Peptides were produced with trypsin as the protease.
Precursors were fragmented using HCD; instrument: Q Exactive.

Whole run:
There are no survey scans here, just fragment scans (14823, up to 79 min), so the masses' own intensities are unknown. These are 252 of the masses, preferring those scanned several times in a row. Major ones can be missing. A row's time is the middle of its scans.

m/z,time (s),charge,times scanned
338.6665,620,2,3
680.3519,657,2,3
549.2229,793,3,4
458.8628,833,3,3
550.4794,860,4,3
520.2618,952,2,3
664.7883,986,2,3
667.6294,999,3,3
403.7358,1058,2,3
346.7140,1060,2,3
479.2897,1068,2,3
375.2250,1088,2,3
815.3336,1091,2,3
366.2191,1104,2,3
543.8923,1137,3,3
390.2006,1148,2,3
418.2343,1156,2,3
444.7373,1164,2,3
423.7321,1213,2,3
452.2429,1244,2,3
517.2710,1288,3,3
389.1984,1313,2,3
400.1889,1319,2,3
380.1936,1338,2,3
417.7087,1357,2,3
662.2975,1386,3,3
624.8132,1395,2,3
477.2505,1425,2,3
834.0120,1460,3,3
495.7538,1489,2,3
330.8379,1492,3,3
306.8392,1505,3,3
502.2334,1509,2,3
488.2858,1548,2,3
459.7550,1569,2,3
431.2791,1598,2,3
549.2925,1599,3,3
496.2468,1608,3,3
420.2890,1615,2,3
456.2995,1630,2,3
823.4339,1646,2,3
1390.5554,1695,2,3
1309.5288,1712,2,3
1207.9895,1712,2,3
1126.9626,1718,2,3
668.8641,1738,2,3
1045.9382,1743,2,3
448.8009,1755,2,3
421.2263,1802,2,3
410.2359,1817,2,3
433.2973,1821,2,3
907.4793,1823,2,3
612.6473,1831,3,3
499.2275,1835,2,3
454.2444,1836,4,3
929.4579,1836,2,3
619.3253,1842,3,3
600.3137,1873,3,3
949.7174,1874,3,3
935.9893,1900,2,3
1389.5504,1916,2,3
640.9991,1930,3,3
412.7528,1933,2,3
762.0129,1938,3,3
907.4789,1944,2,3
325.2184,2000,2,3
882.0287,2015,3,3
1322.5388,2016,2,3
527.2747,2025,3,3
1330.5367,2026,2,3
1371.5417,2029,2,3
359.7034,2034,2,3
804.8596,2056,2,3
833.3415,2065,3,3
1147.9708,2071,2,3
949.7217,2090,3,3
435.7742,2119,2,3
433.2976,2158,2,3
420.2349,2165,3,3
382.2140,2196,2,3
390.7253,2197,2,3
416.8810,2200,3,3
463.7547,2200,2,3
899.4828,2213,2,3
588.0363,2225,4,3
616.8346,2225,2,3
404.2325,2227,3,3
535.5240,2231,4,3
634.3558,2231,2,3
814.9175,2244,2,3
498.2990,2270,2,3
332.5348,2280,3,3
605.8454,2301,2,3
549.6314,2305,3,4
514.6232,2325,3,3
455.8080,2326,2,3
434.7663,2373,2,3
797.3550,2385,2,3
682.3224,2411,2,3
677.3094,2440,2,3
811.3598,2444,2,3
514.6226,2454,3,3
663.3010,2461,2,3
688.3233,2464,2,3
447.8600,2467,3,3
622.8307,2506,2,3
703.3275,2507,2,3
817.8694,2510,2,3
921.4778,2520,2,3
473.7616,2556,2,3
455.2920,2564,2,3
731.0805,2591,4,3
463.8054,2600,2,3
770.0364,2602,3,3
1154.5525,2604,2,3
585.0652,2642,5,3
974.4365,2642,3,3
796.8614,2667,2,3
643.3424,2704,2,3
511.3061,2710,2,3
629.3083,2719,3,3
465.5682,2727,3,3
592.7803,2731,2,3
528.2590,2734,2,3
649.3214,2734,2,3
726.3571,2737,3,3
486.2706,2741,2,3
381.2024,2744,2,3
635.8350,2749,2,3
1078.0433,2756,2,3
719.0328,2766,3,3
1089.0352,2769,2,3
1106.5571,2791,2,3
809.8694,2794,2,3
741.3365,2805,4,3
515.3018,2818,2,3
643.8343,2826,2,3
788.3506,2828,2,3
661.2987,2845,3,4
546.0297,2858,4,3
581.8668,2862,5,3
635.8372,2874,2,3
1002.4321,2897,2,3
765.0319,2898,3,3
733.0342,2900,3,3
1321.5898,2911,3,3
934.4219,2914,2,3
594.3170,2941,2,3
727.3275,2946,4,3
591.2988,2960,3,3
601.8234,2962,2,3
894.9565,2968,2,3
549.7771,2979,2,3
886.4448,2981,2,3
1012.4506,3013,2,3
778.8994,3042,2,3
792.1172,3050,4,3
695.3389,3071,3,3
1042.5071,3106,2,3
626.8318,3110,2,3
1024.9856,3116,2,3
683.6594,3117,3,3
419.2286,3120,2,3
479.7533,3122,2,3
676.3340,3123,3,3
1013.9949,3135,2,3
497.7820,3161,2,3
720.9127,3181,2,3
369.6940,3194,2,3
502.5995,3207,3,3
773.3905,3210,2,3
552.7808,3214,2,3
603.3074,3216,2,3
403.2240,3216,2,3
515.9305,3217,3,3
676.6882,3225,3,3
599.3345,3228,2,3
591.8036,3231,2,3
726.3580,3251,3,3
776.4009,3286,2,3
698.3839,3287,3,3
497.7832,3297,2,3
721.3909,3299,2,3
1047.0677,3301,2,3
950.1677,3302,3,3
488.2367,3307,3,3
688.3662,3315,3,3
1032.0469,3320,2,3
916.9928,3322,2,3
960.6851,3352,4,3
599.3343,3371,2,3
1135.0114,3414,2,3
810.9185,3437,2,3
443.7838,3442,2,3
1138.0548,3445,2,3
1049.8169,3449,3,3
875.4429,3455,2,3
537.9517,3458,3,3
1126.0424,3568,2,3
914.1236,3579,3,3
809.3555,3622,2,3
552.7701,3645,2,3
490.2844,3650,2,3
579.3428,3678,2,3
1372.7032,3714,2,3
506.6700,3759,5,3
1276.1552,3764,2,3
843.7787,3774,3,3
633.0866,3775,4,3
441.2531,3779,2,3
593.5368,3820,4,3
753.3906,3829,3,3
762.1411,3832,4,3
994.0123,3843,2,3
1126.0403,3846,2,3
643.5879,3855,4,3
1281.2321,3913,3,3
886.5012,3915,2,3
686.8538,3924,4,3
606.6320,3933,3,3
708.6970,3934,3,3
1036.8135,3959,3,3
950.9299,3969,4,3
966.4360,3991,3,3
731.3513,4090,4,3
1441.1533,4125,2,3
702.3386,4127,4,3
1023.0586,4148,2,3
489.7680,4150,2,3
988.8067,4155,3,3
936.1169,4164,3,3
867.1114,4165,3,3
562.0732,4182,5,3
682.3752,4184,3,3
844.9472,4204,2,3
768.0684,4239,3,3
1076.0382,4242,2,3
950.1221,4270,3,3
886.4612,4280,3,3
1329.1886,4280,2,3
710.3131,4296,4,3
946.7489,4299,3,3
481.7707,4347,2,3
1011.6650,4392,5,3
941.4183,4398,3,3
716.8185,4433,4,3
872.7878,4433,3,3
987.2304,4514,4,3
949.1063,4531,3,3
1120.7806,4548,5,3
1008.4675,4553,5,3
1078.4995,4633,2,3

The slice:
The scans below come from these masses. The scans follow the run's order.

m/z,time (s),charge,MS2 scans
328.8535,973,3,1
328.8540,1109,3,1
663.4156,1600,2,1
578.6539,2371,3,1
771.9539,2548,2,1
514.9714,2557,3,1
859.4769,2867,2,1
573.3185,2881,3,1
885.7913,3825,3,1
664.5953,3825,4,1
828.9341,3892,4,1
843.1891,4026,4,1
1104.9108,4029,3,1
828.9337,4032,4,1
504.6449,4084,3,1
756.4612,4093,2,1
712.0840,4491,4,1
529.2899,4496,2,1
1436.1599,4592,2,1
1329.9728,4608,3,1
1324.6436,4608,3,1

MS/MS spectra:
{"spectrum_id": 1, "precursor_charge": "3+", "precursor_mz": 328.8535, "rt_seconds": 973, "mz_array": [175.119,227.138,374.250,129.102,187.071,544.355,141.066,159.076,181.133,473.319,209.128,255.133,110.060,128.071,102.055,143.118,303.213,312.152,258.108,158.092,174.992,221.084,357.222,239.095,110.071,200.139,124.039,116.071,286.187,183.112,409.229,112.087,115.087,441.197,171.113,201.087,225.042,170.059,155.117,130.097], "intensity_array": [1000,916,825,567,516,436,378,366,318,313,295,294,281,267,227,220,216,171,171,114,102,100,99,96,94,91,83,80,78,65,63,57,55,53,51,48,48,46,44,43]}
Candidates:
  [Delta:H(2)C(2)]-EVGEAVAKR - 0.85
  none of these - 0.15
Matched peaks: 102.055 (immonium E), 112.087 (immonium R-NH3), 128.071 (a1), 143.118 (internal-AV-CO), 158.092 (y1-NH3), 159.076 (internal-GE-CO), 171.113 (internal-AV), 175.119 (y1), 187.071 (internal-GE), 200.139 (internal-AK), 201.087 (internal-EA), 227.138 (a2), 255.133 (b2), 258.108 (internal-GEA), 286.187 (y2-NH3), 303.213 (y2), 312.152 (b3), 357.222 (y3-NH3), 374.250 (y3), 441.197 (b4), 473.319 (y4), 544.355 (y5)

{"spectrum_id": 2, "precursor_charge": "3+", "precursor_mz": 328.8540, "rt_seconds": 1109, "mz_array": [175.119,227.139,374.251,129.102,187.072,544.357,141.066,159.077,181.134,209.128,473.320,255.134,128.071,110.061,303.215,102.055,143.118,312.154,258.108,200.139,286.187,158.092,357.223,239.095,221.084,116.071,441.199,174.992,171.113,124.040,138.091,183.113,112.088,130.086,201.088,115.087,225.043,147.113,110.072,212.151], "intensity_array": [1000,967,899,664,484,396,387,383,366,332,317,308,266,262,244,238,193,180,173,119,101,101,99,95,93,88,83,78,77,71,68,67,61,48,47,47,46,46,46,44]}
Same precursor as scan 1, but 2 min later. Recurring here: that scan's b2, b3, b4, y1, y2, y3, y4 and y5.
Candidates:
  [Delta:H(2)C(2)]-EVGEAVAKR - 0.85
  none of these - 0.15
Matched peaks: 102.055 (immonium E), 112.088 (immonium R-NH3), 128.071 (a1), 143.118 (internal-AV-CO), 158.092 (y1-NH3), 159.077 (internal-GE-CO), 171.113 (internal-AV), 175.119 (y1), 187.072 (internal-GE), 200.139 (internal-AK), 201.088 (internal-EA), 227.139 (a2), 255.134 (b2), 258.108 (internal-GEA), 286.187 (y2-NH3), 303.215 (y2), 312.154 (b3), 357.223 (y3-NH3), 374.251 (y3), 441.199 (b4), 473.320 (y4), 544.357 (y5)

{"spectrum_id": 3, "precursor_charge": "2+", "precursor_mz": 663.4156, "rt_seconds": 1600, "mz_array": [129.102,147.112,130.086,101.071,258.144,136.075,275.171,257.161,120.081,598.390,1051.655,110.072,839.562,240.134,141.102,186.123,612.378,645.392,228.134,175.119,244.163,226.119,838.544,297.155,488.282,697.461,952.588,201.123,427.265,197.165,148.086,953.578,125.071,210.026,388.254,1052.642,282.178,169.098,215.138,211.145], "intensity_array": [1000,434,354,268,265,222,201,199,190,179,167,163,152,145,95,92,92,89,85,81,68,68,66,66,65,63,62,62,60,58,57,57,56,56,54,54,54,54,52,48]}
Candidates:
  KGLQK[Carbamidomethyl]ILNVQK - 0.65
  K[Carbamidomethyl]GLQKILNVQK - 0.15
  [Carbamidomethyl]-KGLQKILNVQK - 0.05
Matched peaks under the best match: 101.071 (immonium Q), 129.102 (y1-H2O), 130.086 (y1-NH3), 147.112 (y1), 169.098 (b2-NH3), 186.123 (b2), 257.161 (y2-H2O), 258.144 (y2-NH3), 275.171 (y2), 282.178 (b3-NH3), 427.265 (b4), 488.282 (y4), 612.378 (b5), 838.544 (b7), 952.588 (b8), 1051.655 (b9)

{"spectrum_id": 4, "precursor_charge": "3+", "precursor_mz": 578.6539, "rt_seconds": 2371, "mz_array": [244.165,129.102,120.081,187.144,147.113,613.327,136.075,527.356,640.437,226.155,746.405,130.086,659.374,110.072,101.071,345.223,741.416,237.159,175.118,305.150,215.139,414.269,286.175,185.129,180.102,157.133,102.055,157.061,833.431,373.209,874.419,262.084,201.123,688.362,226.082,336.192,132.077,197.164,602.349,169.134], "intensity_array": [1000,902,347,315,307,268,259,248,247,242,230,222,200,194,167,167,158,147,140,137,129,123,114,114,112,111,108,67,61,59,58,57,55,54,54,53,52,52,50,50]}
Candidates:
  KTIALIM[Oxidation]NSSGSTGLPK - 0.99
Matched peaks: 129.102 (y1-H2O), 130.086 (y1-NH3), 147.113 (y1), 226.155 (y2-H2O), 244.165 (y2), 286.175 (internal-TIA), 414.269 (b4), 527.356 (b5), 602.349 (y6), 640.437 (b6), 659.374 (y7), 746.405 (y8), 833.431 (y9)

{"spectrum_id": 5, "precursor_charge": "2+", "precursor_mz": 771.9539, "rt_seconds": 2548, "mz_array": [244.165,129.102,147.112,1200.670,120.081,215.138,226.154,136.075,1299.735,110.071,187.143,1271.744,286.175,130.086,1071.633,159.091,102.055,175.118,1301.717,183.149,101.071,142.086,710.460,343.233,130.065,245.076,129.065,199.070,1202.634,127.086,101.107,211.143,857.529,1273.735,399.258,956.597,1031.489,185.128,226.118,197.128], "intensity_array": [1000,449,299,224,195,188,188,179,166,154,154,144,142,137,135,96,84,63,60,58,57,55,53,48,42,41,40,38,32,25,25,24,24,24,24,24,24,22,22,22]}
Candidates:
  KLRGGVVFVDEVPK - 0.99
Matched peaks: 101.107 (a1), 102.055 (immonium E), 120.081 (immonium F), 129.102 (y1-H2O), 130.086 (y1-NH3), 147.112 (y1), 197.128 (internal-VP), 226.154 (y2-H2O), 244.165 (y2), 245.076 (internal-DE), 343.233 (y3), 710.460 (b7), 857.529 (b8), 956.597 (b9), 1071.633 (b10), 1200.670 (b11), 1271.744 (a12), 1299.735 (b12), 1301.717 (y12)

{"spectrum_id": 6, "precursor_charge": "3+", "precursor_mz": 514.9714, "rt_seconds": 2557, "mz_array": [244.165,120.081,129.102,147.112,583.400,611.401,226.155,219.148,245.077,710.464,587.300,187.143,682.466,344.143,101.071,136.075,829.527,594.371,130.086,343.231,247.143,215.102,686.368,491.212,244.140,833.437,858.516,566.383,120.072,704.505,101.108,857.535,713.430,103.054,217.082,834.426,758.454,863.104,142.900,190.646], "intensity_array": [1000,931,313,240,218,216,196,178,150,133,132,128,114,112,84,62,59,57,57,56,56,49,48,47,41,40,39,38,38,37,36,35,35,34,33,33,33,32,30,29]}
Same neutral mass as scan 5, at another charge and at about the same time. Recurring here: scan 5's b7, b8, y1, y2 and y3.
Candidates:
  KLRGGVVFVDEVPK - 0.99
Matched peaks: 101.108 (a1), 120.081 (immonium F), 129.102 (y1-H2O), 130.086 (y1-NH3), 147.112 (y1), 215.102 (internal-VD), 217.082 (internal-DE-CO), 219.148 (internal-VF-CO), 226.155 (y2-H2O), 244.165 (y2), 245.077 (internal-DE), 247.143 (internal-VF), 343.231 (y3), 344.143 (internal-VDE), 491.212 (internal-FVDE), 583.400 (a6), 587.300 (y5), 594.371 (b6-NH3), 611.401 (b6), 682.466 (a7), 686.368 (y6), 710.464 (b7), 833.437 (y7), 857.535 (b8)

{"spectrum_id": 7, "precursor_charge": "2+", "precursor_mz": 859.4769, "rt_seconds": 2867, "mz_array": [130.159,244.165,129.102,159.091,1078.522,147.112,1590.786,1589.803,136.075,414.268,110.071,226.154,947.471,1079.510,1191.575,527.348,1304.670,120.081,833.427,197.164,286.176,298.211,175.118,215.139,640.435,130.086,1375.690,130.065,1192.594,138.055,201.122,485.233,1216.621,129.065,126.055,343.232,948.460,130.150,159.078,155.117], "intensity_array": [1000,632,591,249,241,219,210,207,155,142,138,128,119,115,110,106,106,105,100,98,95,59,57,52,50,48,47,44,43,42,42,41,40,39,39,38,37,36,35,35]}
Relative to scan 4, the neutral mass is about 16.00 Da lighter. Recurring here: that scan's b4, b5, b6, y1, y2 and y9.
Candidates:
  KTIALIMNSSGSTGLPK - 0.99
Matched peaks: 129.102 (y1-H2O), 130.086 (y1-NH3), 147.112 (y1), 226.154 (y2-H2O), 244.165 (y2), 286.176 (internal-TIA), 298.211 (internal-IAL), 343.232 (b3), 414.268 (b4), 527.348 (b5), 640.435 (b6), 833.427 (y9), 947.471 (y10), 1078.522 (y11), 1191.575 (y12), 1304.670 (b13), 1375.690 (y14)

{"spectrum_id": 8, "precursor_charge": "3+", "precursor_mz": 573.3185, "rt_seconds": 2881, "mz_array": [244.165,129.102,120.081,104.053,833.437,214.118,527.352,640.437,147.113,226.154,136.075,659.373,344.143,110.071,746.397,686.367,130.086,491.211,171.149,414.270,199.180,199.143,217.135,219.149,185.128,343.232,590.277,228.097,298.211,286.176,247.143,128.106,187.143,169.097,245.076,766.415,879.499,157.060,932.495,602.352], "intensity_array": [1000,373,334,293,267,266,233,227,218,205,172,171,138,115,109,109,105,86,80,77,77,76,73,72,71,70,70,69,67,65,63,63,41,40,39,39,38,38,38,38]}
The same neutral mass as scan 7, in a different charge state and at about the same time. Shared peaks include that scan's b3, b4, b5, b6, y1, y2 and y9.
Candidates:
  KTIALIMNSSGSTGLPK - 0.99
Matched peaks: 104.053 (immonium M), 129.102 (y1-H2O), 130.086 (y1-NH3), 147.113 (y1), 185.128 (internal-IA), 226.154 (y2-H2O), 244.165 (y2), 286.176 (internal-TIA), 298.211 (internal-IAL), 343.232 (b3), 414.270 (b4), 527.352 (b5), 602.352 (y6), 640.437 (b6), 659.373 (y7), 746.397 (y8), 833.437 (y9)

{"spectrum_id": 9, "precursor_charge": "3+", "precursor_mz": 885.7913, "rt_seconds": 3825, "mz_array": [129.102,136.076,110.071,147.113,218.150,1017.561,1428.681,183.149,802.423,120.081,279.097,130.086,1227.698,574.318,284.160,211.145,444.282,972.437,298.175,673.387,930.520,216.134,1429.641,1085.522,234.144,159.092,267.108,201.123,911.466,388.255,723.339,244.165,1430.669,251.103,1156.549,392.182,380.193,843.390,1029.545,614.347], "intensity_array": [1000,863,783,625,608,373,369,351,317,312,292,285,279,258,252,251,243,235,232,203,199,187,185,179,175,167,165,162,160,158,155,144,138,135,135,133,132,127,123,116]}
Candidates:
  YDLSNLHEIASGGAPLSKEVGEAVAK - 0.99
Matched peaks: 110.071 (immonium H), 129.102 (y1-H2O), 130.086 (y1-NH3), 136.076 (immonium Y), 147.113 (y1), 183.149 (internal-PL-CO), 201.123 (y2-NH3), 211.145 (internal-PL), 216.134 (internal-SK), 218.150 (y2), 251.103 (a2), 267.108 (internal-HE), 279.097 (b2), 298.175 (internal-PLS), 380.193 (internal-LHE), 388.255 (y4), 392.182 (b3), 574.318 (y6), 614.347 (y12++), 673.387 (y7), 802.423 (y8), 843.390 (b7), 930.520 (y9), 972.437 (b8), 1017.561 (y10), 1085.522 (b9), 1156.549 (b10), 1227.698 (y12), 1428.681 (b14)

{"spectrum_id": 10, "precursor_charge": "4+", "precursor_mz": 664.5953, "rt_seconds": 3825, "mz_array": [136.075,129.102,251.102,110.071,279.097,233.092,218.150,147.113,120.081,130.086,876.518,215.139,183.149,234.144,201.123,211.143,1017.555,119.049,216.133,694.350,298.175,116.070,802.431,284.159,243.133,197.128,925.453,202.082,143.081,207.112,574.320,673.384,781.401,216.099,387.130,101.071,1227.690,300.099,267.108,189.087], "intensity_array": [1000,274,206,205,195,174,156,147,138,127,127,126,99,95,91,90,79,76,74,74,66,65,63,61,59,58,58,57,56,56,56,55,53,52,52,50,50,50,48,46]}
Same neutral mass as scan 9, in a different charge state and at about the same time. The peaks in common include that scan's b2, y1, y2, y6, y7, y8, y10 and y12.
Candidates:
  YDLSNLHEIASGGAPLSKEVGEAVAK - 0.90
Matched peaks: 110.071 (immonium H), 129.102 (y1-H2O), 130.086 (y1-NH3), 136.075 (immonium Y), 147.113 (y1), 183.149 (internal-PL-CO), 201.123 (y2-NH3), 202.082 (internal-SN), 211.143 (internal-PL), 215.139 (internal-EI-CO), 216.099 (internal-ASG), 216.133 (internal-SK), 218.150 (y2), 243.133 (internal-EI), 251.102 (a2), 267.108 (internal-HE), 279.097 (b2), 298.175 (internal-PLS), 574.320 (y6), 673.384 (y7), 802.431 (y8), 1017.555 (y10), 1227.690 (y12)

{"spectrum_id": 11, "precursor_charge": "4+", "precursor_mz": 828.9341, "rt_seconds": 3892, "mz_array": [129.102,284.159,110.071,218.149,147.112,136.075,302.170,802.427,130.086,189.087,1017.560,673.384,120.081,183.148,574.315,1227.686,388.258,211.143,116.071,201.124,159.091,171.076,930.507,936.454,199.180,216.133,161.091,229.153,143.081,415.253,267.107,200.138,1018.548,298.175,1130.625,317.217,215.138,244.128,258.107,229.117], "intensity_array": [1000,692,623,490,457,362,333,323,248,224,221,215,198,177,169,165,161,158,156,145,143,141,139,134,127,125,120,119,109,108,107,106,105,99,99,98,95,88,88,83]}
Relative to scan 10, the neutral mass is about 657.36 Da heavier. Recurring here: scan 10's y1, y2, y6, y7, y8, y10 and y12. Shifted by that mass: that scan's b2 to 936.454 (b8 here).
Candidates:
  STLIDKYDLSNLHEIASGGAPLSKEVGEAVAK - 0.90
Matched peaks: 110.071 (immonium H), 129.102 (y1-H2O), 130.086 (y1-NH3), 136.075 (immonium Y), 147.112 (y1), 161.091 (a2), 171.076 (b2-H2O), 183.148 (internal-PL-CO), 189.087 (b2), 200.138 (y2-H2O), 201.124 (y2-NH3), 211.143 (internal-PL), 215.138 (internal-TL), 216.133 (internal-SK), 218.149 (y2), 229.117 (internal-ID), 244.128 (internal-DK), 258.107 (internal-GEA), 267.107 (internal-HE), 284.159 (b3-H2O), 298.175 (internal-PLS), 302.170 (b3), 317.217 (y3), 388.258 (y4), 415.253 (b4), 574.315 (y6), 673.384 (y7), 802.427 (y8), 930.507 (y9), 936.454 (b8), 1017.560 (y10), 1130.625 (y11), 1227.686 (y12)

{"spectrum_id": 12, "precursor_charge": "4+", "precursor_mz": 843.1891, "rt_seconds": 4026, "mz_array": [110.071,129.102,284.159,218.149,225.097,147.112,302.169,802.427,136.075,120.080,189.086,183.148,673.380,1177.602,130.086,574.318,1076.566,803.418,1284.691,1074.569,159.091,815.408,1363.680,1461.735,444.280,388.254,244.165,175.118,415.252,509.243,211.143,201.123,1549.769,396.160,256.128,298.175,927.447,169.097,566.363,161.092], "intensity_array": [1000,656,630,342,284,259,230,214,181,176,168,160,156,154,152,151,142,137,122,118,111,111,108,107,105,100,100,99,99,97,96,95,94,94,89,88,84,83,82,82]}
Candidates:
  STLIDKYDLSNLHEIASGGAPLSK[Carbamidomethyl]EVGEAVAK - 0.40
  none of these - 0.60
Matched peaks: 110.071 (immonium H), 129.102 (y1-H2O), 130.086 (y1-NH3), 136.075 (immonium Y), 147.112 (y1), 161.092 (a2), 169.097 (internal-AP), 183.148 (internal-PL-CO), 189.086 (b2), 201.123 (y2-NH3), 211.143 (internal-PL), 218.149 (y2), 284.159 (b3-H2O), 298.175 (internal-PLS), 302.169 (b3), 388.254 (y4), 415.252 (b4), 574.318 (y6), 673.380 (y7), 802.427 (y8), 803.418 (b7-H2O), 815.408 (b14++), 1074.569 (y10)

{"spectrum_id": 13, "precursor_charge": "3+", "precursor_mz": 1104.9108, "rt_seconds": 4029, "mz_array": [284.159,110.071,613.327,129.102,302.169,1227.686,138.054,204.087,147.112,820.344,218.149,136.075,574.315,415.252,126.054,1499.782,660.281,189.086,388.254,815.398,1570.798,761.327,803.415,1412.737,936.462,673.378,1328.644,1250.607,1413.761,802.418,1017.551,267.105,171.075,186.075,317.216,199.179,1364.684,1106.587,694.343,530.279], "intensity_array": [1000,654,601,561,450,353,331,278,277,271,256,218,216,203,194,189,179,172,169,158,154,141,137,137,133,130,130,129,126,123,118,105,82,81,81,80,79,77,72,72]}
The same neutral mass as scan 11, at another charge, but 2 min later. The peaks in common include that scan's y2, y3, y4, y6, y7, y8, y10 and y12.
Candidates:
  STLIDKYDLSNLHEIASGGAPLSKEVGEAVAK - 0.99
Matched peaks: 110.071 (immonium H), 129.102 (y1-H2O), 136.075 (immonium Y), 147.112 (y1), 171.075 (b2-H2O), 189.086 (b2), 218.149 (y2), 267.105 (internal-HE), 284.159 (b3-H2O), 302.169 (b3), 317.216 (y3), 388.254 (y4), 415.252 (b4), 530.279 (b5), 574.315 (y6), 673.378 (y7), 802.418 (y8), 803.415 (b7-H2O), 815.398 (b14++), 936.462 (b8), 1017.551 (y10), 1227.686 (y12), 1250.607 (b11), 1499.782 (y16)

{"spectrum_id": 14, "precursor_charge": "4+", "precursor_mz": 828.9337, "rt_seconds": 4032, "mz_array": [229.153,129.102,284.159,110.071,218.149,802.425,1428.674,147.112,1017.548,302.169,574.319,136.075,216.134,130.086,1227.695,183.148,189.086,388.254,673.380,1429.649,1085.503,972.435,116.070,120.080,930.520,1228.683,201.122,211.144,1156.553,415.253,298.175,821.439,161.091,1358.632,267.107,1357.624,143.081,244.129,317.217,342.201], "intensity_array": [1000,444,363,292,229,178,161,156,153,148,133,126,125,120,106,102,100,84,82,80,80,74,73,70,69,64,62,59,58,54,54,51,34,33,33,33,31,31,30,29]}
Same precursor as scan 11, but 2 min later. The peaks in common include scan 11's y3, y4, y6, y7, y8, y9, y10 and y12.
Candidates:
  STLIDKYDLSNLHEIASGGAPLSKEVGEAVAK - 0.90
Matched peaks: 110.071 (immonium H), 129.102 (y1-H2O), 130.086 (y1-NH3), 136.075 (immonium Y), 147.112 (y1), 161.091 (a2), 183.148 (internal-PL-CO), 189.086 (b2), 201.122 (y2-NH3), 211.144 (internal-PL), 216.134 (internal-SK), 218.149 (y2), 244.129 (internal-DK), 267.107 (internal-HE), 284.159 (b3-H2O), 298.175 (internal-PLS), 302.169 (b3), 317.217 (y3), 342.201 (internal-LID), 388.254 (y4), 415.253 (b4), 574.319 (y6), 673.380 (y7), 802.425 (y8), 821.439 (b7), 930.520 (y9), 1017.548 (y10), 1227.695 (y12)

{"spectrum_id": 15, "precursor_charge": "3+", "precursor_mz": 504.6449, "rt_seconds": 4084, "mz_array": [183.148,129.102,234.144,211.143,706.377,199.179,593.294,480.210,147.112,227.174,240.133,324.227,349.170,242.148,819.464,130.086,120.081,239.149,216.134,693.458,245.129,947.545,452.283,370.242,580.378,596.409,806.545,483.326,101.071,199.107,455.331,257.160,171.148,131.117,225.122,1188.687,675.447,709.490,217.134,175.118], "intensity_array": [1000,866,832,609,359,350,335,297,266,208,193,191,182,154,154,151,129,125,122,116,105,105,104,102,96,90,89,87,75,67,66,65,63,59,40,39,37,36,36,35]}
Candidates:
  LPIIQKIIIMDSK - 0.99
Matched peaks: 101.071 (immonium Q), 129.102 (y1-H2O), 130.086 (y1-NH3), 147.112 (y1), 183.148 (a2), 199.179 (internal-II-CO), 211.143 (b2), 216.134 (y2-H2O), 217.134 (internal-IM-CO), 227.174 (internal-II), 234.144 (y2), 242.148 (internal-IQ), 245.129 (internal-IM), 257.160 (internal-QK), 324.227 (b3), 349.170 (y3), 370.242 (internal-IQK), 452.283 (internal-PIIQ), 480.210 (y4), 483.326 (internal-IIQK), 580.378 (internal-PIIQK), 593.294 (y5), 675.447 (b6-H2O), 693.458 (b6), 706.377 (y6), 806.545 (b7), 819.464 (y7), 1188.687 (y10)

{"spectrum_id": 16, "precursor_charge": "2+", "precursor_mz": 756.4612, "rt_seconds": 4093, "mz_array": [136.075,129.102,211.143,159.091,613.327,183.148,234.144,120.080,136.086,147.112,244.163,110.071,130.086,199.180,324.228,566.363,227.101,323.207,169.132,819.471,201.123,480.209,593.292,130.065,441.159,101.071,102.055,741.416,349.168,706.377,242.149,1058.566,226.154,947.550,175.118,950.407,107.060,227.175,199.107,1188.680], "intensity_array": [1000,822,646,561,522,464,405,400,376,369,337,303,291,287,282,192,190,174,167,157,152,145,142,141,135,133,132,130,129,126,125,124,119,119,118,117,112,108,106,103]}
The same neutral mass as scan 15, at another charge and at about the same time. Recurring here: scan 15's y1, y2, y3, y4, y5, y6, y7 and y10.
Candidates:
  LPIIQKIIIMDSK - 0.99
Matched peaks: 101.071 (immonium Q), 129.102 (y1-H2O), 130.086 (y1-NH3), 147.112 (y1), 183.148 (a2), 211.143 (b2), 234.144 (y2), 324.228 (b3), 349.168 (y3), 480.209 (y4), 593.292 (y5), 706.377 (y6), 819.471 (y7), 947.550 (y8), 1188.680 (y10)

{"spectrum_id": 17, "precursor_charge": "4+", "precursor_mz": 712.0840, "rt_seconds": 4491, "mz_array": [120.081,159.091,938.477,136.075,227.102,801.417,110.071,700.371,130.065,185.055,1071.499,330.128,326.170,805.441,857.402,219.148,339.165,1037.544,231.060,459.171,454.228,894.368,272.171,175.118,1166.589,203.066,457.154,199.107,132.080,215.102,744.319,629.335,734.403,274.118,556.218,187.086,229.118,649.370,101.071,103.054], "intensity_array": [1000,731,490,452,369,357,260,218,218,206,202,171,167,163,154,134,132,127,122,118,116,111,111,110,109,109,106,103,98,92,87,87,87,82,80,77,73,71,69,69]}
Candidates:
  DDPEVQFSWFVDDVEVHTAQTQPR - 0.90
Matched peaks: 101.071 (immonium Q), 110.071 (immonium H), 120.081 (immonium F), 159.091 (immonium W), 175.118 (y1), 199.107 (internal-PE-CO), 203.066 (a2), 215.102 (internal-VD), 227.102 (internal-PE), 229.118 (internal-EV), 231.060 (b2), 272.171 (y2), 274.118 (internal-SW), 326.170 (internal-PEV), 330.128 (internal-VDD), 454.228 (internal-PEVQ), 457.154 (b4), 459.171 (internal-DDVE), 556.218 (b5), 629.335 (y5), 700.371 (y6), 801.417 (y7), 938.477 (y8), 1037.544 (y9), 1166.589 (y10)

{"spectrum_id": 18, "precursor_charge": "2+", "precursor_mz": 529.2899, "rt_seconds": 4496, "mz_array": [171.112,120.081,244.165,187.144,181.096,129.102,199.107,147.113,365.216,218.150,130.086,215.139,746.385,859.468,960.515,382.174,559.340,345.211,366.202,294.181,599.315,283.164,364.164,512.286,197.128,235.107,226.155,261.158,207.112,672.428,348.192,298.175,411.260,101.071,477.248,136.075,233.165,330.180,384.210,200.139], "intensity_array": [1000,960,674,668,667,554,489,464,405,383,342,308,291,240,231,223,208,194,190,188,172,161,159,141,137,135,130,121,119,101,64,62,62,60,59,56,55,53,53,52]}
Candidates:
  PTLFSFFAK - 0.99
Matched peaks: 120.081 (immonium F), 129.102 (y1-H2O), 130.086 (y1-NH3), 147.113 (y1), 171.112 (a2), 181.096 (b2-H2O), 187.144 (internal-TL-CO), 197.128 (internal-TL-H2O), 199.107 (b2), 200.139 (y2-H2O), 207.112 (internal-FS-CO), 215.139 (internal-TL), 218.150 (y2), 233.165 (internal-LF-CO), 235.107 (internal-FS), 261.158 (internal-LF), 294.181 (b3-H2O), 348.192 (y3-NH3), 364.164 (internal-FSF-H2O), 365.216 (y3), 382.174 (internal-FSF), 512.286 (y4), 599.315 (y5), 746.385 (y6), 859.468 (y7), 960.515 (y8)

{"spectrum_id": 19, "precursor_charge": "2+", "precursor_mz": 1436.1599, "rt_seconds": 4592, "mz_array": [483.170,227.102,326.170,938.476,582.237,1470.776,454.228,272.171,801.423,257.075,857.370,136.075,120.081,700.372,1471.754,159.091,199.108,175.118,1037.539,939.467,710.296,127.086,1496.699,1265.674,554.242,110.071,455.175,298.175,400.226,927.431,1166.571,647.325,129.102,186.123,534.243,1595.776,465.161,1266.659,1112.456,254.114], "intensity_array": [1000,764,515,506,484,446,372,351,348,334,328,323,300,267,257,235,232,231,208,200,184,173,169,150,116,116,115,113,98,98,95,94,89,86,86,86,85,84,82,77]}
Compared with scan 17, this peptide measures about 26.00 Da heavier. Shared peaks include that scan's y1, y2, y6, y7, y8, y9 and y10.
Candidates:
  [Delta:H(2)C(2)]-DDPEVQFSWFVDDVEVHTAQTQPR - 0.90
Matched peaks: 110.071 (immonium H), 120.081 (immonium F), 159.091 (immonium W), 175.118 (y1), 199.108 (internal-PE-CO), 227.102 (internal-PE), 257.075 (b2), 272.171 (y2), 326.170 (internal-PEV), 400.226 (y3), 454.228 (internal-PEVQ), 455.175 (a4), 465.161 (b4-H2O), 483.170 (b4), 554.242 (a5), 582.237 (b5), 700.372 (y6), 710.296 (b6), 801.423 (y7), 857.370 (b7), 938.476 (y8), 1037.539 (y9), 1112.456 (b9-H2O), 1166.571 (y10), 1265.674 (y11)

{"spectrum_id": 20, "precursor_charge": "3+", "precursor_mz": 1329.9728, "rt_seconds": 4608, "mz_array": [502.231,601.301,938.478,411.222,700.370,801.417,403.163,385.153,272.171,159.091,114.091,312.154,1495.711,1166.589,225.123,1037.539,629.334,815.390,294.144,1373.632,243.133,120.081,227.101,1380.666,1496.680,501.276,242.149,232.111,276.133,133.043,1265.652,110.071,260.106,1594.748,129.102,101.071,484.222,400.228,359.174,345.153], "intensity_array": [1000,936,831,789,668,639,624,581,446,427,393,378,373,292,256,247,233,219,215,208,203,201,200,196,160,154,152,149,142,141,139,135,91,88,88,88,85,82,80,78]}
Compared with scan 17, the neutral mass is about 1142.59 Da heavier. The peaks in common include that scan's y2, y5, y7, y8, y9 and y10.
Candidates:
  [Acetyl]-VTC[Carbamidomethyl]VVVDISKDDPEVQFSWFVDDVEVHTAQTQPR - 0.90
Matched peaks: 101.071 (immonium Q), 110.071 (immonium H), 114.091 (a1), 120.081 (immonium F), 133.043 (immonium C(cam)), 159.091 (immonium W), 225.123 (b2-H2O), 227.101 (internal-PE), 232.111 (internal-C[Carbamidomethyl]V-CO), 243.133 (b2), 260.106 (internal-C[Carbamidomethyl]V), 272.171 (y2), 276.133 (internal-QF), 359.174 (internal-C[Carbamidomethyl]VV), 385.153 (b3-H2O), 400.228 (y3), 403.163 (b3), 484.222 (b4-H2O), 501.276 (y4), 502.231 (b4), 601.301 (b5), 629.334 (y5), 700.370 (b6), 801.417 (y7), 815.390 (b7), 938.478 (y8), 1037.539 (y9), 1166.589 (y10), 1265.652 (y11), 1380.666 (y12), 1495.711 (y13)

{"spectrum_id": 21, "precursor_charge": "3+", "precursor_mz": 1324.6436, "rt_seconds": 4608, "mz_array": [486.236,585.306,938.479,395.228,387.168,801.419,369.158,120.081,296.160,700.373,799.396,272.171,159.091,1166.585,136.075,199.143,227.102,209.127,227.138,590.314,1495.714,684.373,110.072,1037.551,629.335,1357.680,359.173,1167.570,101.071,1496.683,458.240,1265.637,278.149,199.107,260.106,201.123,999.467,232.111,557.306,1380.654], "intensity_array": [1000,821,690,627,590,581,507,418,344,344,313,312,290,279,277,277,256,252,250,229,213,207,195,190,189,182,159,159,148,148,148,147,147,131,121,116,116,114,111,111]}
Candidates:
  [Delta:H(2)C(2)]-VTC[Carbamidomethyl]VVVDISKDDPEVQFSWFVDDVEVHTAQTQPR - 0.40
  none of these - 0.60
Matched peaks: 101.071 (immonium Q), 110.072 (immonium H), 120.081 (immonium F), 159.091 (immonium W), 199.107 (internal-PE-CO), 199.143 (a2), 201.123 (internal-IS), 209.127 (b2-H2O), 227.102 (internal-PE), 227.138 (b2), 232.111 (internal-C[Carbamidomethyl]V-CO), 260.106 (internal-C[Carbamidomethyl]V), 272.171 (y2), 359.173 (a3), 369.158 (b3-H2O), 387.168 (b3), 458.240 (a4), 486.236 (b4), 557.306 (a5), 585.306 (b5), 629.335 (y5), 684.373 (b6), 700.373 (y6), 799.396 (b7), 801.419 (y7), 938.479 (y8), 999.467 (y17-NH3++), 1037.551 (y9), 1166.585 (y10), 1495.714 (y13)

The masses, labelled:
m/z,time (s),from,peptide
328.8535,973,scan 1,[Delta:H(2)C(2)]-EVGEAVAKR
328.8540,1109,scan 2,[Delta:H(2)C(2)]-EVGEAVAKR
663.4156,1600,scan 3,KGLQK[Carbamidomethyl]ILNVQK (site uncertain)
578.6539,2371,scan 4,KTIALIM[Oxidation]NSSGSTGLPK
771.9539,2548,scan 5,KLRGGVVFVDEVPK
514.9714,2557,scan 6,KLRGGVVFVDEVPK
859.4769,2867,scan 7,KTIALIMNSSGSTGLPK
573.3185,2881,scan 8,KTIALIMNSSGSTGLPK
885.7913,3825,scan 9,YDLSNLHEIASGGAPLSKEVGEAVAK
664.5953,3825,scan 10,YDLSNLHEIASGGAPLSKEVGEAVAK
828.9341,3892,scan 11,STLIDKYDLSNLHEIASGGAPLSKEVGEAVAK
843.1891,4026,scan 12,STLIDKYDLSNLHEIASGGAPLSK[Carbamidomethyl]EVGEAVAK (only a guess)
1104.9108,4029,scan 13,STLIDKYDLSNLHEIASGGAPLSKEVGEAVAK
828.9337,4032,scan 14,STLIDKYDLSNLHEIASGGAPLSKEVGEAVAK
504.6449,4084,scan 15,LPIIQKIIIMDSK
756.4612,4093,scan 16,LPIIQKIIIMDSK
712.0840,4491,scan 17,DDPEVQFSWFVDDVEVHTAQTQPR
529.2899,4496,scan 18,PTLFSFFAK
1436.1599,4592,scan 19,[Delta:H(2)C(2)]-DDPEVQFSWFVDDVEVHTAQTQPR
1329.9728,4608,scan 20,[Acetyl]-VTC[Carbamidomethyl]VVVDISKDDPEVQFSWFVDDVEVHTAQTQPR
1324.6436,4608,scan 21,[Delta:H(2)C(2)]-VTC[Carbamidomethyl]VVVDISKDDPEVQFSWFVDDVEVHTAQTQPR (only a guess)